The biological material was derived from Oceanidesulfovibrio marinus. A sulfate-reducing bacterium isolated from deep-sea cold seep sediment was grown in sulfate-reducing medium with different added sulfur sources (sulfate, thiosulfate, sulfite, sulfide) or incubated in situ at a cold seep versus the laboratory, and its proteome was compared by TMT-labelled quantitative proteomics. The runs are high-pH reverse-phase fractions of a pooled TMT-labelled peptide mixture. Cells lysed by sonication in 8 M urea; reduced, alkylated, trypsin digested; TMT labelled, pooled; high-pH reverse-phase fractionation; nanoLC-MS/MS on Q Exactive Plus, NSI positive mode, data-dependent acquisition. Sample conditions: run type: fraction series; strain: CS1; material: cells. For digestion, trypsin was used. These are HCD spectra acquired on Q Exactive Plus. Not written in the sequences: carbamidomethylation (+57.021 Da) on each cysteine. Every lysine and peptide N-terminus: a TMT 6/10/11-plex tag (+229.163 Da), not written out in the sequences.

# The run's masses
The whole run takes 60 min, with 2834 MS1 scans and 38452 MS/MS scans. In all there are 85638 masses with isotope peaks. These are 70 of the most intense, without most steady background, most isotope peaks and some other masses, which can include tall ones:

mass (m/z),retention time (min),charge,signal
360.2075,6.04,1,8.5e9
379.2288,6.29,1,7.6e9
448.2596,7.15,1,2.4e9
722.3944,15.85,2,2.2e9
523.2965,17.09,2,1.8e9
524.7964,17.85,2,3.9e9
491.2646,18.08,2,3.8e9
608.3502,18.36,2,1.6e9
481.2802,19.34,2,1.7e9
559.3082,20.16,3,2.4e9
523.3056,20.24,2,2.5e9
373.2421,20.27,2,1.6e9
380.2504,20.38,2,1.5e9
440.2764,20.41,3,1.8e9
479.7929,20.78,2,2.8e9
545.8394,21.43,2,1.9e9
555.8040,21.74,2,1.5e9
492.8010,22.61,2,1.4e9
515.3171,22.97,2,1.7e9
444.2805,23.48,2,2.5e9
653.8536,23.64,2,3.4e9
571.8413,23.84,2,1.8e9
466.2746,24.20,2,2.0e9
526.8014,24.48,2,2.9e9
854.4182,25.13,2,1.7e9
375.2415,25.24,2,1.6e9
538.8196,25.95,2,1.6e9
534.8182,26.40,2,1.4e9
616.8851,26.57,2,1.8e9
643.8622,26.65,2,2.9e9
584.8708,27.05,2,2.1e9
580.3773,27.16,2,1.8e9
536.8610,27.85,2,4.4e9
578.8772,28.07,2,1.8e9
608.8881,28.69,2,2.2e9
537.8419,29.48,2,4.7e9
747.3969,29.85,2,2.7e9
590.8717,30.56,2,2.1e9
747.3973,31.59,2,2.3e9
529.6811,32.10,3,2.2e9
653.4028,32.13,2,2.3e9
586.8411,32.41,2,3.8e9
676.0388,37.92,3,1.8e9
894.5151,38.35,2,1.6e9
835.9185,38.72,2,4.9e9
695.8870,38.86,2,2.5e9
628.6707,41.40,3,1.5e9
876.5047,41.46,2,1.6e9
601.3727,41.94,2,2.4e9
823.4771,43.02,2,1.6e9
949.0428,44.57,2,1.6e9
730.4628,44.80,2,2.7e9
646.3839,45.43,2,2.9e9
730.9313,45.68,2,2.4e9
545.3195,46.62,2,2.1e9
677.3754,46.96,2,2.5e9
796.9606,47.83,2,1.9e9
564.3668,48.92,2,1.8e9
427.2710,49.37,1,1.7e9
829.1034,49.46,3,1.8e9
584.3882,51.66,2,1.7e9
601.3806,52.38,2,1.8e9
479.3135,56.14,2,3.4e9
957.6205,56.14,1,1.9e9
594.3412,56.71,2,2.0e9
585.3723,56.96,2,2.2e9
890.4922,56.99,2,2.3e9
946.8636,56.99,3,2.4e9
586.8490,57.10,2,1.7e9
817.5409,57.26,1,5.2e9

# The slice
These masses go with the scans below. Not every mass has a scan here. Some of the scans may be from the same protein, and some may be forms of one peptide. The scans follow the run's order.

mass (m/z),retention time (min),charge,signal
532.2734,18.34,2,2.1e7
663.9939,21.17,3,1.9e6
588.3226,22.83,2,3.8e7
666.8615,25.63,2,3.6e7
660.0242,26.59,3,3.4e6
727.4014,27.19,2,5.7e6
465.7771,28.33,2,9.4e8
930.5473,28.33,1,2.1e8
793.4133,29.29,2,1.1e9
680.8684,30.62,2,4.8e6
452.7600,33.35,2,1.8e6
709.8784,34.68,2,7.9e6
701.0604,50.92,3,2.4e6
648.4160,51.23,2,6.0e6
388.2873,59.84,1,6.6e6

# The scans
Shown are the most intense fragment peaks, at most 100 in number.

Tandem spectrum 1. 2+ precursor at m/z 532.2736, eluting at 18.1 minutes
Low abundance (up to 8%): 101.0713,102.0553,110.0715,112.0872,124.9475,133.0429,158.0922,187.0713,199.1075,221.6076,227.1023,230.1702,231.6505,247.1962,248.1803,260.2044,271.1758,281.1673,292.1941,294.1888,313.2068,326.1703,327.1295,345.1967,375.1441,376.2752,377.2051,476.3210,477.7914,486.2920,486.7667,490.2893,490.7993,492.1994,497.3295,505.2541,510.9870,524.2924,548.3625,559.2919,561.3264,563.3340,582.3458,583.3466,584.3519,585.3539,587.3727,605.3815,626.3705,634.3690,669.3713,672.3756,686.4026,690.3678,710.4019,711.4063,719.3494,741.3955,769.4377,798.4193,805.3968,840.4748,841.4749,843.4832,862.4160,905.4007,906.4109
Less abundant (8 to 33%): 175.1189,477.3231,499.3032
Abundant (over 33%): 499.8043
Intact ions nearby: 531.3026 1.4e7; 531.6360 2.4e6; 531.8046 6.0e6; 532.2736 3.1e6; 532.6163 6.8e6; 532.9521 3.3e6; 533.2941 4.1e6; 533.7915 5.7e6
Labelled peaks: 175.1189: y1 +R, 505.2541: y4 +LCG, 719.3494: y6 +VD, 345.1967: b1 +D, 559.2919: b3 +VD, 672.3756: b4 +L, 158.0922: y1-NH3, 375.1441: y3-NH3, 112.0872: immonium R-NH3, 133.0429: immonium C(cam), 230.1702: cleaved tag
Top candidate: DVDLCGR [90%]
From: PAS domain S-box-containing protein/diguanylate cyclase (GGDEF) domain-containing protein (DQK91_08495, A0A6P1ZHG2)

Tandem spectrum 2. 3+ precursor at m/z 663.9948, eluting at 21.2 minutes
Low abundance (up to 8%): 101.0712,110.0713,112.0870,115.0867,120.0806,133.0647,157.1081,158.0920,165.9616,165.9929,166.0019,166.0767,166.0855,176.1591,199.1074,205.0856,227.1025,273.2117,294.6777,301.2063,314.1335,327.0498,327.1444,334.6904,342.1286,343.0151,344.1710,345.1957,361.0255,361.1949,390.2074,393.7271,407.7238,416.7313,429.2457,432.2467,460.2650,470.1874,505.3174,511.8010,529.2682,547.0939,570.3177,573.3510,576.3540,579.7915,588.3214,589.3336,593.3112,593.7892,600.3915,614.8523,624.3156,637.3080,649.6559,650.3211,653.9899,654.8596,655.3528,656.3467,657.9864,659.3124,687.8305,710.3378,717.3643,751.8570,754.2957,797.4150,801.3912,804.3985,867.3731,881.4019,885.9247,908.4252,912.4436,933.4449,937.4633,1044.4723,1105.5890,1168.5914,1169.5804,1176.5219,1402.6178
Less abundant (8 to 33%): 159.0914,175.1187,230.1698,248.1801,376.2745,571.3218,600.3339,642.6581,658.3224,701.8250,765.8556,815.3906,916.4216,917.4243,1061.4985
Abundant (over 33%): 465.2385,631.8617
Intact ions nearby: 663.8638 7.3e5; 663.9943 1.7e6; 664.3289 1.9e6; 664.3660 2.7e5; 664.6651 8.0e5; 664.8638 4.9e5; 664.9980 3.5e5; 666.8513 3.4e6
Labelled peaks: 175.1187: y1 +R, 361.1949: y2 +W, 460.2650: y3 +V, 588.3214: y4 +Q, 717.3643: y5 +E, 804.3985: y6 +S, 933.4449: y7 +E, 1061.4985: y8 +Q, 1176.5219: y9 +D, 1402.6178: y11 +PE, 432.2467: b2 +MA, 294.6777: b3^2+ +R, 407.7238: b5^2+ +PE, 465.2385: b6^2+ +D, 529.2682: b7^2+ +Q, 593.7892: b8^2+ +E, 637.3080: b9^2+ +S, 701.8250: b10^2+ +E, 765.8556: b11^2+ +Q, 815.3906: b12^2+ +V, 908.4252: b13^2+ +W, 157.1081: y1-H2O, 158.0920: y1-NH3, 344.1710: y2-NH3, 570.3177: y4-H2O, 916.4216: y7-NH3, 1044.4723: y8-NH3, 571.3218: b3-NH3, 334.6904: b4-NH3^2+, 797.4150: b5-NH3, 912.4436: b6-NH3, 657.9864: parent-H2O^3+, 658.3224: parent-NH3^3+, 199.1074: PE-CO internal, 227.1025: PE internal, 342.1286: PED internal, 470.1874: PEDQ internal, 101.0712: immonium Q, 112.0870: immonium R-NH3, 159.0914: immonium W, 230.1698: cleaved tag
Top candidate: MARPEDQESEQVWR [99%]
From: Ribonuclease II (DQK91_04835, A0A6P1ZNT8)

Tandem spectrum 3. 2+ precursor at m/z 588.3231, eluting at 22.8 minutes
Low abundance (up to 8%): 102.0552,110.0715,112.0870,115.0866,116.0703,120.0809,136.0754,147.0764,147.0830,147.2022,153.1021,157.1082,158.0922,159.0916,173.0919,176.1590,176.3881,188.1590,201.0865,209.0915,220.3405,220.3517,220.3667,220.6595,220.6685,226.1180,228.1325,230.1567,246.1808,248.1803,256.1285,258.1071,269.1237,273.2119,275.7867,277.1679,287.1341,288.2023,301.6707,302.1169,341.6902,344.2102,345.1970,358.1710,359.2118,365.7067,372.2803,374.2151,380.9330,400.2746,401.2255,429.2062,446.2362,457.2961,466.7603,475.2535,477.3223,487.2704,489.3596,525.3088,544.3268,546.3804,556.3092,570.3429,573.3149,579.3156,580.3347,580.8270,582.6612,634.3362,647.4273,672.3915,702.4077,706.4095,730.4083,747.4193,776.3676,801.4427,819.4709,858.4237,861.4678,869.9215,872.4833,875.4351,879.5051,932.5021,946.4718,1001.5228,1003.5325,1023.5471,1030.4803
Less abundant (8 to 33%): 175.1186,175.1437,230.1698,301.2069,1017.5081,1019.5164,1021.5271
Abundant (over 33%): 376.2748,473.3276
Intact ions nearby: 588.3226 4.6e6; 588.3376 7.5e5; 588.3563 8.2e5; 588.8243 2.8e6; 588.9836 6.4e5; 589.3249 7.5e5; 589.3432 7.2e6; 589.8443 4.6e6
Labelled peaks: 175.1186: y1 +R, 446.2362: y4 +AAE, 776.3676: y7 +GSW, 875.4351: y8 +V, 301.2069: b1 +A, 400.2746: b2 +V, 457.2961: b3 +G, 544.3268: b4 +S, 730.4083: b5 +W, 801.4427: b6 +A, 872.4833: b7 +A, 1001.5228: b8 +E, 157.1082: y1-H2O, 158.0922: y1-NH3, 287.1341: y2-NH3, 358.1710: y3-NH3, 429.2062: y4-NH3, 273.2119: a1, 372.2803: a2, 702.4077: a5, 579.3156: parent-H2O^2+, 102.0552: immonium E, 112.0870: immonium R-NH3, 159.0916: immonium W, 230.1698: cleaved tag
Top candidate: AVGSWAAER [99%]
From: Ribonuclease II (DQK91_04835, A0A6P1ZNT8)

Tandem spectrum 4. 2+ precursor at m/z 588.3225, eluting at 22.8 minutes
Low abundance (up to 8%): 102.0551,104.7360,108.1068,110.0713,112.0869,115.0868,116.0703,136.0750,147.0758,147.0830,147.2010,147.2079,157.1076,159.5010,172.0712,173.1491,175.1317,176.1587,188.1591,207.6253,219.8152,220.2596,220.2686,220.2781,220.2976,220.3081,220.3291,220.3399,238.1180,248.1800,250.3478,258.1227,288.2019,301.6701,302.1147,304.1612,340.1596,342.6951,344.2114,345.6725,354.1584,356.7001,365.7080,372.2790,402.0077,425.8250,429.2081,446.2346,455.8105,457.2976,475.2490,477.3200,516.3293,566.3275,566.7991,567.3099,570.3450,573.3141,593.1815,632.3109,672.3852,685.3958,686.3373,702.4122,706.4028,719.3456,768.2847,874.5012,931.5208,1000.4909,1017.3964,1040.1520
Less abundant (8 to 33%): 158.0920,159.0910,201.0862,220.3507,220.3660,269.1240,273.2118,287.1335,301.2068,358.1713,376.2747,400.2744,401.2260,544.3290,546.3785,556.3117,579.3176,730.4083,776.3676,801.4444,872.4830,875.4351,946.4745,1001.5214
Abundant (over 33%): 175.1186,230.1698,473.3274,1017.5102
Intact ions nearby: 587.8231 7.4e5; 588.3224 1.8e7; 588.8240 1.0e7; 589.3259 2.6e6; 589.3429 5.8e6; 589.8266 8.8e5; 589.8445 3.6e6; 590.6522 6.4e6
Same precursor as scan 3 and at about the same time. Recurring here: that scan's b5, b6, b7, b8, y1, y4, y7 and y8.
Labelled peaks: 175.1186: y1 +R, 304.1612: y2 +E, 446.2346: y4 +AA, 632.3109: y5 +W, 719.3456: y6 +S, 776.3676: y7 +G, 875.4351: y8 +V, 301.2068: b1 +A, 400.2744: b2 +V, 457.2976: b3 +G, 544.3290: b4 +S, 730.4083: b5 +W, 801.4444: b6 +A, 872.4830: b7 +A, 1001.5214: b8 +E, 157.1076: y1-H2O, 158.0920: y1-NH3, 287.1335: y2-NH3, 358.1713: y3-NH3, 429.2081: y4-NH3, 273.2118: a1, 372.2790: a2, 702.4122: a5, 579.3176: parent-H2O^2+, 201.0862: AE internal, 258.1227: WA internal, 102.0551: immonium E, 112.0869: immonium R-NH3, 159.0910: immonium W, 230.1698: cleaved tag
Top candidate: AVGSWAAER [99%]
From: Ribonuclease II (DQK91_04835, A0A6P1ZNT8)

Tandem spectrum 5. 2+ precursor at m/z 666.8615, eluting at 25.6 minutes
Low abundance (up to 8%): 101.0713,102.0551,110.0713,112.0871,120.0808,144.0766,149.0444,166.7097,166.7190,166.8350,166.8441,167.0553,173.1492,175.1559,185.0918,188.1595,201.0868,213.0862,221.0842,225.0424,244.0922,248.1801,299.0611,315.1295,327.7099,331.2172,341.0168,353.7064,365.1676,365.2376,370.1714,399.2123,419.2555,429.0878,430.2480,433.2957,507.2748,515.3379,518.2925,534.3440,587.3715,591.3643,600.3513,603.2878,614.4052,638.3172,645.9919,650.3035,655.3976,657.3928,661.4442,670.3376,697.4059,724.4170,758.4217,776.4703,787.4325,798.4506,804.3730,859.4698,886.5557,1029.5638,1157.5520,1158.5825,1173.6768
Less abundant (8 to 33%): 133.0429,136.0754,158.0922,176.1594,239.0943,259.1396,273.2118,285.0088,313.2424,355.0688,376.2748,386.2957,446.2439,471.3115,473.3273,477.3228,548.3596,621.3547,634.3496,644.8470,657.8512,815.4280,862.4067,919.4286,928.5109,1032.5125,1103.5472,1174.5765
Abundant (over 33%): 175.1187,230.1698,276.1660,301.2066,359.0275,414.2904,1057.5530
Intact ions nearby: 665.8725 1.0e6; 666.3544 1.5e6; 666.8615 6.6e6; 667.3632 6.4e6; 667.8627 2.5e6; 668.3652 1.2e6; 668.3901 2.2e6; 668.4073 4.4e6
Labelled peaks: 175.1187: y1 +R, 276.1660: y2 +T, 518.2925: y4 +LE, 862.4067: y7 +PSC, 919.4286: y8 +G, 1032.5125: y9 +L, 301.2066: b1 +A, 414.2904: b2 +L, 471.3115: b3 +G, 655.3976: b5 +PS, 815.4280: b6 +C, 928.5109: b7 +L, 1057.5530: b8 +E, 158.0922: y1-NH3, 259.1396: y2-NH3, 273.2118: a1, 386.2957: a2, 787.4325: a6, 1029.5638: a8, 657.8512: parent-H2O^2+, 185.0918: PS internal, 102.0551: immonium E, 112.0871: immonium R-NH3, 133.0429: immonium C(cam), 230.1698: cleaved tag
Top candidate: ALGPSCLETR [99%]
From: Ribonuclease II (DQK91_04835, A0A6P1ZNT8)

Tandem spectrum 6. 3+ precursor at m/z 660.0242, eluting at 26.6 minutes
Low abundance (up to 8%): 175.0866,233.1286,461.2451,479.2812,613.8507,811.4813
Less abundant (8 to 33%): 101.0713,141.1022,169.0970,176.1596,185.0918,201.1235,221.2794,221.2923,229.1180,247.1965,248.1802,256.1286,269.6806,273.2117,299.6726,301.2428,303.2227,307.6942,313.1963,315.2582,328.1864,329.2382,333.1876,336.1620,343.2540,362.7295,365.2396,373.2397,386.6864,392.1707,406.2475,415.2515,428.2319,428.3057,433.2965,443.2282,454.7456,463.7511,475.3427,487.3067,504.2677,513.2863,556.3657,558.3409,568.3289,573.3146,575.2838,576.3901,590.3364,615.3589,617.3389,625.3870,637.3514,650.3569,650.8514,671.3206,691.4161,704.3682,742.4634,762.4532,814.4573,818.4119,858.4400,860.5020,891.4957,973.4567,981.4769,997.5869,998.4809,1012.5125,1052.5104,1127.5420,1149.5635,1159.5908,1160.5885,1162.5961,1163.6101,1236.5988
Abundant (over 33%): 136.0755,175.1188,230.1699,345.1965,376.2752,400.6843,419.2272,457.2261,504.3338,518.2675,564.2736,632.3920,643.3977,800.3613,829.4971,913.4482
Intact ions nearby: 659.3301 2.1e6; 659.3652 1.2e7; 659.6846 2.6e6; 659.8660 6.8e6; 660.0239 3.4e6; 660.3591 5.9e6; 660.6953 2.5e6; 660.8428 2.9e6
Labelled peaks: 175.1188: y1 +R, 333.1876: y3 +GT, 461.2451: y4 +Q, 518.2675: y5 +G, 617.3389: y6 +V, 704.3682: y7 +S, 818.4119: y8 +N, 981.4769: y9 +Y, 1052.5104: y10 +A, 1149.5635: y11 +P, 575.2838: y11^2+, 1236.5988: y12 +S, 329.2382: b1 +V, 428.3057: b2 +V, 556.3657: b3 +Q, 643.3977: b4 +S, 742.4634: b5 +V, 829.4971: b6 +S, 997.5869: b8 +PA, 625.3870: b4-H2O, 811.4813: b6-H2O, 301.2428: a1, 256.1286: SPA internal, 101.0713: immonium Q, 136.0755: immonium Y, 230.1699: cleaved tag
Top candidate: VVQSVSPAYNSVGQGTR [99%]
From: Site-specific DNA-methyltransferase (E8L03_10895, A0ABX6NIG6)

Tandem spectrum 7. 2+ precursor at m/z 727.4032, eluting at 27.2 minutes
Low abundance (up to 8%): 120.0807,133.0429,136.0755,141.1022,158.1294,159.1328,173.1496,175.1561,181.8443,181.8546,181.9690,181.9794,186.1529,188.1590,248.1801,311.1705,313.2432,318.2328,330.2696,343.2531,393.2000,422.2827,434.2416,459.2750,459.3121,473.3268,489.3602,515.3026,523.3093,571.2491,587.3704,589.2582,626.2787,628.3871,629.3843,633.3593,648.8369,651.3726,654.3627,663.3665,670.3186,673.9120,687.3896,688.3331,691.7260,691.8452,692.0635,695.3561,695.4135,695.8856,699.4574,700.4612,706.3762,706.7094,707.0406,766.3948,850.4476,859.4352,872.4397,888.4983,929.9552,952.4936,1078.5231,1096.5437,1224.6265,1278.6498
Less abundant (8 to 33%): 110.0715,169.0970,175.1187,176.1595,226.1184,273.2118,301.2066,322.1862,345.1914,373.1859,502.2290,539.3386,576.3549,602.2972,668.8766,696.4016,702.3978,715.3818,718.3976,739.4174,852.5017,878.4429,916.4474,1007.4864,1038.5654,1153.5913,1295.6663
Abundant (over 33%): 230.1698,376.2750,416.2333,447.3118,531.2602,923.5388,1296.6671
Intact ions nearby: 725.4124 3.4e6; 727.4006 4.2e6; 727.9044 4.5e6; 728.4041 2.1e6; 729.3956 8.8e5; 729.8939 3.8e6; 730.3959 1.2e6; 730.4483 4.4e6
Labelled peaks: 376.2750: y1 +K, 447.3118: y2 +A, 576.3549: y3 +E, 739.4174: y4 +Y, 852.5017: y5 +L, 923.5388: y6 +A, 1038.5654: y7 +D, 1153.5913: y8 +D, 301.2066: b1 +A, 416.2333: b2 +D, 531.2602: b3 +D, 602.2972: b4 +A, 715.3818: b5 +L, 878.4429: b6 +Y, 1007.4864: b7 +E, 1078.5231: b8 +A, 273.2118: a1, 687.3896: a5, 850.4476: a6, 718.3976: parent-H2O^2+, 136.0755: immonium Y, 230.1698: cleaved tag
Top candidate: ADDALYEAK [99%]
From: PAS domain S-box-containing protein/diguanylate cyclase (GGDEF) domain-containing protein (DQK91_08495, A0A6P1ZHG2)

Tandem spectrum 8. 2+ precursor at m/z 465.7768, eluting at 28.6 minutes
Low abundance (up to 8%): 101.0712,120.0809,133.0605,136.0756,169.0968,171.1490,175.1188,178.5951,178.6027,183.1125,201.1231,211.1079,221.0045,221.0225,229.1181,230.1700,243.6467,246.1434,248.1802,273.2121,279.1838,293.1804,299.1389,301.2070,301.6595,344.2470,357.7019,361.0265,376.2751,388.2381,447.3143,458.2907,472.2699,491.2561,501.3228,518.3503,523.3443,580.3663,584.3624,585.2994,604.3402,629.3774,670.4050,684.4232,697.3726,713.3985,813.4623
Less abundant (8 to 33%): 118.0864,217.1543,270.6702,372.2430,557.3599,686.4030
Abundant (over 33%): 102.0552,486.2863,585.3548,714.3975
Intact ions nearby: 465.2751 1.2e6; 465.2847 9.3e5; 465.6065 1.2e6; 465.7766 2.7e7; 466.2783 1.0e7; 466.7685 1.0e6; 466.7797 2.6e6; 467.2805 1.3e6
Labelled peaks: 118.0864: y1 +V, 217.1543: y2 +V, 301.2070: b1 +A, 372.2430: b2 +A, 486.2863: b3 +N, 585.3548: b4 +V, 714.3975: b5 +E, 813.4623: b6 +V, 697.3726: b5-NH3, 273.2121: a1, 344.2470: a2, 458.2907: a3, 557.3599: a4, 686.4030: a5, 201.1231: VE-CO internal, 211.1079: VE-H2O internal, 229.1181: VE internal, 102.0552: immonium E, 230.1700: cleaved tag
Top candidate: AANVEVV [90%]
From: Cold-shock protein (DQK91_18365, A0A6P1ZFT7)

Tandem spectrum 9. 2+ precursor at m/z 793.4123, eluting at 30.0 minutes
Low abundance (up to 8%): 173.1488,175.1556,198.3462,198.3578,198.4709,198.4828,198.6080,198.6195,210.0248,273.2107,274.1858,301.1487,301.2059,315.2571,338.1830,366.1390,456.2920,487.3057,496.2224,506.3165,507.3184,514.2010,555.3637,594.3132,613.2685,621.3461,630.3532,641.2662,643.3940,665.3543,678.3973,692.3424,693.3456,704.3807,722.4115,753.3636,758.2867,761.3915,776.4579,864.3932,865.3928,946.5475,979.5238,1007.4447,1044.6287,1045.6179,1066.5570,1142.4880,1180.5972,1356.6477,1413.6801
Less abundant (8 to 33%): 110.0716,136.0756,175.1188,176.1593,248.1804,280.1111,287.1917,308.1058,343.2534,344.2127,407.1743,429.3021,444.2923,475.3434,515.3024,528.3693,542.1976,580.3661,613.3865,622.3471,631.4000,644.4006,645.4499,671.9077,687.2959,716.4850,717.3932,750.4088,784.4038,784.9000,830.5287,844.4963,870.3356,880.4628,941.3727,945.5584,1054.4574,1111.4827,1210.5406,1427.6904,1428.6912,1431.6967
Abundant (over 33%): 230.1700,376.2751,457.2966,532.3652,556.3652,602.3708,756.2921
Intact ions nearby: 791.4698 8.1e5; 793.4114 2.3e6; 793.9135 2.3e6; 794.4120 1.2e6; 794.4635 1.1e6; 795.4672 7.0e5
Labelled peaks: no ion series assigned
Top candidate: no peptide assigned

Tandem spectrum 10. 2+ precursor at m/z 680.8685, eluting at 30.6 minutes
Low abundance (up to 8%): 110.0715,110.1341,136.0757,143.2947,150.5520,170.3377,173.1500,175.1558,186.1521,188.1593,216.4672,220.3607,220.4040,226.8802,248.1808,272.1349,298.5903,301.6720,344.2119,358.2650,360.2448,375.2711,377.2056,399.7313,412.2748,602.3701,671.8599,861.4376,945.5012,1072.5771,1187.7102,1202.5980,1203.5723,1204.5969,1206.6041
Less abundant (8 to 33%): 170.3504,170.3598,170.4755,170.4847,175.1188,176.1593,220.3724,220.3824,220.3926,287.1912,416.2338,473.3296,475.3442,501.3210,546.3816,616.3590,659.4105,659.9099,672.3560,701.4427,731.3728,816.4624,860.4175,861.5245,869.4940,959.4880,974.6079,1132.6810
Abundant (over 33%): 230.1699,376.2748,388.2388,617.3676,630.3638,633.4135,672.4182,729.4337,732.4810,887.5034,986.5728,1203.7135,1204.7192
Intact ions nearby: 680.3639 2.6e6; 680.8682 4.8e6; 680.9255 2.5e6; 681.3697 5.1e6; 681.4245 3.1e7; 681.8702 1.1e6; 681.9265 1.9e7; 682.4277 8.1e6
Labelled peaks: 175.1188: y1 +R, 501.3210: y4 +VLN, 630.3638: y5 +E, 945.5012: y8 +SLD, 287.1912: b1 +G, 416.2338: b2 +E, 616.3590: b4 +SL, 731.3728: b5 +D, 860.4175: b6 +E, 959.4880: b7 +V, 1072.5771: b8 +L, 272.1349: y2-NH3, 388.2388: a2, 671.8599: parent-H2O^2+, 672.3560: parent-NH3^2+, 230.1699: cleaved tag
Top candidate: GESLDEVLNR [99%]
From: SRP54-type proteins GTP-binding domain-containing protein (DQK91_19685, A0A6P1ZB55)

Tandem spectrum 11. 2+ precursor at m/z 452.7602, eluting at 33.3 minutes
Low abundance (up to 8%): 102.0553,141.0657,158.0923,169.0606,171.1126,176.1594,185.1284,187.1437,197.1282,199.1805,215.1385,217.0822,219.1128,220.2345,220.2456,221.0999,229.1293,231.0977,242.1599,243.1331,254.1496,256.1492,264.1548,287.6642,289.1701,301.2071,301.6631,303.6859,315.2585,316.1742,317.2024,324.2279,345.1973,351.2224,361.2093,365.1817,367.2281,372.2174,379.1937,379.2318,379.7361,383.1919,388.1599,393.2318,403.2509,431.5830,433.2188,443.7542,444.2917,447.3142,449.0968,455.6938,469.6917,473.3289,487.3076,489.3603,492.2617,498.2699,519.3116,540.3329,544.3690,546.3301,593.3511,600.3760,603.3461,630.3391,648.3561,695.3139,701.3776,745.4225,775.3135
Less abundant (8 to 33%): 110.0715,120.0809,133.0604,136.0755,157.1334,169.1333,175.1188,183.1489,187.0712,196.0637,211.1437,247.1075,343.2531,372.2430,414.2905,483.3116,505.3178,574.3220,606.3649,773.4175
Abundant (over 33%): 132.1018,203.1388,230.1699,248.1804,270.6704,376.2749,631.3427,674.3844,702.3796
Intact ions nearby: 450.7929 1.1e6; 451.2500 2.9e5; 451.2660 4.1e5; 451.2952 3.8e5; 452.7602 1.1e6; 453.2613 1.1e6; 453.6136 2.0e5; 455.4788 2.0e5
Labelled peaks: 132.1018: y1 +L, 203.1388: y2 +A, 343.2531: b1 +I, 414.2905: b2 +A, 574.3220: b3 +C, 631.3427: b4 +G, 702.3796: b5 +A, 773.4175: b6 +A, 185.1284: y2-H2O, 315.2585: a1, 546.3301: a3, 603.3461: a4, 674.3844: a5, 745.4225: a6, 443.7542: parent-H2O^2+, 230.1699: cleaved tag
Top candidate: IACGAAL [98%]
From: Ribonuclease II (DQK91_04835, A0A6P1ZNT8)

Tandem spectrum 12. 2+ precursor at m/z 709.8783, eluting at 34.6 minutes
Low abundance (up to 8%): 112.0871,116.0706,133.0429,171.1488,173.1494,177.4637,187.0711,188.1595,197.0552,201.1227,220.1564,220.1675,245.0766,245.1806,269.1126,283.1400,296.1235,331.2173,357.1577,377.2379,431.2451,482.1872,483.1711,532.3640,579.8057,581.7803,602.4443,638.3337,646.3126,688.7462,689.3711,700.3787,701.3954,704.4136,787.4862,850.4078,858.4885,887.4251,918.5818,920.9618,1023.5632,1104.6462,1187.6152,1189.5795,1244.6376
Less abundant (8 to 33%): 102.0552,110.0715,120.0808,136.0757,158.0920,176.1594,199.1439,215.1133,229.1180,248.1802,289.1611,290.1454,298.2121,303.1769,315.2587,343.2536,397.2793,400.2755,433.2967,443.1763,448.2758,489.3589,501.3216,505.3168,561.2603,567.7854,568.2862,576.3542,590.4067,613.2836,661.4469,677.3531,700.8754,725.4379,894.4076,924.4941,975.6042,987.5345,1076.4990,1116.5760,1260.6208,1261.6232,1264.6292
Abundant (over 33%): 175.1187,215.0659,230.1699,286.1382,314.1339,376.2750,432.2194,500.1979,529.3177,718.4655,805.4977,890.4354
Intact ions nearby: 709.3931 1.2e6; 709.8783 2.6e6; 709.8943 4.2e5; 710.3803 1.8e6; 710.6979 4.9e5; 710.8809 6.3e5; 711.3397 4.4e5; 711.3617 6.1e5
Labelled peaks: 175.1187: y1 +R, 303.1769: y3 +AG, 432.2194: y4 +E, 890.4354: y8, 1076.4990: y10 +GE, 343.2536: b1 +L, 400.2755: b2 +G, 529.3177: b3 +E, 725.4379: b5 +PV, 987.5345: b7 +FD, 1116.5760: b8 +E, 1187.6152: b9 +A, 1244.6376: b10 +G, 158.0920: y1-NH3, 215.1133: y2-NH3, 315.2587: a1, 501.3216: a3, 700.8754: parent-H2O^2+, 102.0552: immonium E, 112.0871: immonium R-NH3, 120.0808: immonium F, 230.1699: cleaved tag
Top candidate: LGEPVFDEAGR [99%]
From: Site-specific DNA-methyltransferase (E8L03_10895, A0ABX6NIG6)

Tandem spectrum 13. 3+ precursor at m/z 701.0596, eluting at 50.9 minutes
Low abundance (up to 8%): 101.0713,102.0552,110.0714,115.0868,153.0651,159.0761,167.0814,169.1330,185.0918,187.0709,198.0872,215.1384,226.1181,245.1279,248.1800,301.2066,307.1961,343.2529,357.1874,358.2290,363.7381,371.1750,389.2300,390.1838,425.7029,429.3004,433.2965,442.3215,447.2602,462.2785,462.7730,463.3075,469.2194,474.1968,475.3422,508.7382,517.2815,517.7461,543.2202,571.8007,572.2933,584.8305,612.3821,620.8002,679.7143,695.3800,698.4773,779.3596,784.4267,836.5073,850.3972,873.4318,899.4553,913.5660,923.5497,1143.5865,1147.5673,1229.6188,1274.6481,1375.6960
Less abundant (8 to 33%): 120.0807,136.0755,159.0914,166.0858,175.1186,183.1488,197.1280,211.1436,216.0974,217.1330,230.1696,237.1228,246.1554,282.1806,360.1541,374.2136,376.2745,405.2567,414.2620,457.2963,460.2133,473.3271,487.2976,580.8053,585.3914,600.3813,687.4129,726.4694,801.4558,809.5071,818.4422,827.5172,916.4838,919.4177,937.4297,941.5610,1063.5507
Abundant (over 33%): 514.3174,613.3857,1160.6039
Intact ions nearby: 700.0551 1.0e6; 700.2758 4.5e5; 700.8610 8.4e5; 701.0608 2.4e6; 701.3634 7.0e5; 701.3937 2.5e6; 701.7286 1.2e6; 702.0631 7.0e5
Labelled peaks: 175.1186: y1 +R, 246.1554: y2 +A, 374.2136: y3 +Q, 487.2976: y4 +L, 600.3813: y5 +I, 687.4129: y6 +S, 801.4558: y7 +N, 916.4838: y8 +D, 1063.5507: y9 +F, 1160.6039: y10 +P, 580.8053: y10^2+, 1274.6481: y11 +N, 1375.6960: y12 +T, 301.2066: b1 +A, 358.2290: b2 +G, 457.2963: b3 +V, 514.3174: b4 +G, 613.3857: b5 +V, 726.4694: b6 +I, 827.5172: b7 +T, 941.5610: b8 +N, 357.1874: y3-NH3, 784.4267: y7-NH3, 899.4553: y8-NH3, 1143.5865: y10-NH3, 571.8007: y10-H2O^2+, 572.2933: y10-NH3^2+, 809.5071: b7-H2O, 923.5497: b8-H2O, 429.3004: a3, 585.3914: a5, 698.4773: a6, 913.5660: a8, 695.3800: parent-NH3^3+, 197.1280: IT-H2O internal, 198.0872: TN-H2O internal, 215.1384: IT internal, 216.0974: TN internal, 217.1330: PF-CO internal, 245.1279: PF internal, 360.1541: PFD internal, 474.1968: NPFD internal, 101.0713: immonium Q, 120.0807: immonium F, 230.1696: cleaved tag
Top candidate: AGVGVITNPFDNSILQAR [99%]
From: Cytosine deaminase (codA, A0ABX6NDN6)

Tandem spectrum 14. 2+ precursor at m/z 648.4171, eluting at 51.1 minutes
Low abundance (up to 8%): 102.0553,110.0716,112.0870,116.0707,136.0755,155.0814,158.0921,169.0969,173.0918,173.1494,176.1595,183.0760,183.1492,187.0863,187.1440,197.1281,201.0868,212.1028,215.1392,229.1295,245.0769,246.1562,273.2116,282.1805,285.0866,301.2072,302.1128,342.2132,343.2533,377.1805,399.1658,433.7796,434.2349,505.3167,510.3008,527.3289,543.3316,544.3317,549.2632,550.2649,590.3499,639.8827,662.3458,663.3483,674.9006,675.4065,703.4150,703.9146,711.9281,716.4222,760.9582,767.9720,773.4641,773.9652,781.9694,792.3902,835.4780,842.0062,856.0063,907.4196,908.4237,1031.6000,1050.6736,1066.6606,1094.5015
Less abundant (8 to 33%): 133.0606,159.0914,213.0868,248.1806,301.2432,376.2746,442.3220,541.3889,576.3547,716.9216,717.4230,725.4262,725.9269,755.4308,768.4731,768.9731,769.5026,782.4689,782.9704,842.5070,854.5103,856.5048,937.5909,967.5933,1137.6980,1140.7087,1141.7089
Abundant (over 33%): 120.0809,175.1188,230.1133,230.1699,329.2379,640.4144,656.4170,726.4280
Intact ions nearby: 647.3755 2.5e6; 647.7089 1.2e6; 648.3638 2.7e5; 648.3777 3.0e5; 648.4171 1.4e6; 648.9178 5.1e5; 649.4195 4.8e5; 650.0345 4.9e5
Labelled peaks: 175.1188: y1 +R, 246.1562: y2 +A, 527.3289: y5 +PAL, 640.4144: y6 +L, 854.5103: y8 +VD, 967.5933: y9 +L, 329.2379: b1 +V, 442.3220: b2 +L, 541.3889: b3 +V, 656.4170: b4 +D, 769.5026: b5 +L, 937.5909: b7 +PA, 1050.6736: b8 +L, 158.0921: y1-NH3, 229.1295: y2-NH3, 342.2132: y3-NH3, 510.3008: y5-NH3, 301.2432: a1, 282.1805: LPA internal, 112.0870: immonium R-NH3, 230.1699: cleaved tag
Top candidate: VLVDLPALAR [99%]
From: SRP54-type proteins GTP-binding domain-containing protein (DQK91_19685, A0A6P1ZB55)

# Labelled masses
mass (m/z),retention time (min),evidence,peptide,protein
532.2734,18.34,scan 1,DVDLCGR,PAS domain S-box-containing protein/diguanylate cyclase (GGDEF) domain-containing protein (A0A6P1ZHG2)
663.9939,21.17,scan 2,MARPEDQESEQVWR,Ribonuclease II (A0A6P1ZNT8)
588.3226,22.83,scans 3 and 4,AVGSWAAER,Ribonuclease II (A0A6P1ZNT8)
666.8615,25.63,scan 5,ALGPSCLETR,Ribonuclease II (A0A6P1ZNT8)
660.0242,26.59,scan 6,VVQSVSPAYNSVGQGTR,Site-specific DNA-methyltransferase (A0ABX6NIG6)
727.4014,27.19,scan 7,ADDALYEAK,PAS domain S-box-containing protein/diguanylate cyclase (GGDEF) domain-containing protein (A0A6P1ZHG2)
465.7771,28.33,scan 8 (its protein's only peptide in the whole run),AANVEVV,Cold-shock protein (A0A6P1ZFT7) (rests on one peptide)
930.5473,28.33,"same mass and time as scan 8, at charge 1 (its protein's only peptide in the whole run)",AANVEVV,Cold-shock protein (A0A6P1ZFT7) (rests on one peptide)
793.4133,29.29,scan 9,no label,-
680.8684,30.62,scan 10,GESLDEVLNR,SRP54-type proteins GTP-binding domain-containing protein (A0A6P1ZB55)
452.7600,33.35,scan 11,IACGAAL,Ribonuclease II (A0A6P1ZNT8)
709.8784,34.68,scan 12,LGEPVFDEAGR,Site-specific DNA-methyltransferase (A0ABX6NIG6)
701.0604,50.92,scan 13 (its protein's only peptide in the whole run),AGVGVITNPFDNSILQAR,codA (rests on one peptide)
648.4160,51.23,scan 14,VLVDLPALAR,SRP54-type proteins GTP-binding domain-containing protein (A0A6P1ZB55)
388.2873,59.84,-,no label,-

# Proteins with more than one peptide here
- Scans 1 and 7: 2 peptides of PAS domain S-box-containing protein/diguanylate cyclase (GGDEF) domain-containing protein (DQK91_08495, A0A6P1ZHG2). These scans cover residues 684-690 and 757-765 of its 776 residues.
- Scans 2, 3, 4, 5 and 11: 4 peptides of Ribonuclease II (DQK91_04835, A0A6P1ZNT8). These scans cover residues 219-232, 456-462, 506-514 and 547-556 of its 713 residues.
- Scans 6 and 12: 2 peptides of Site-specific DNA-methyltransferase (E8L03_10895, A0ABX6NIG6). These scans cover residues 244-260 and 422-432 of its 537 residues.
- Scans 10 and 14: 2 peptides of SRP54-type proteins GTP-binding domain-containing protein (DQK91_19685, A0A6P1ZB55). These scans cover residues 252-271 of its 400 residues.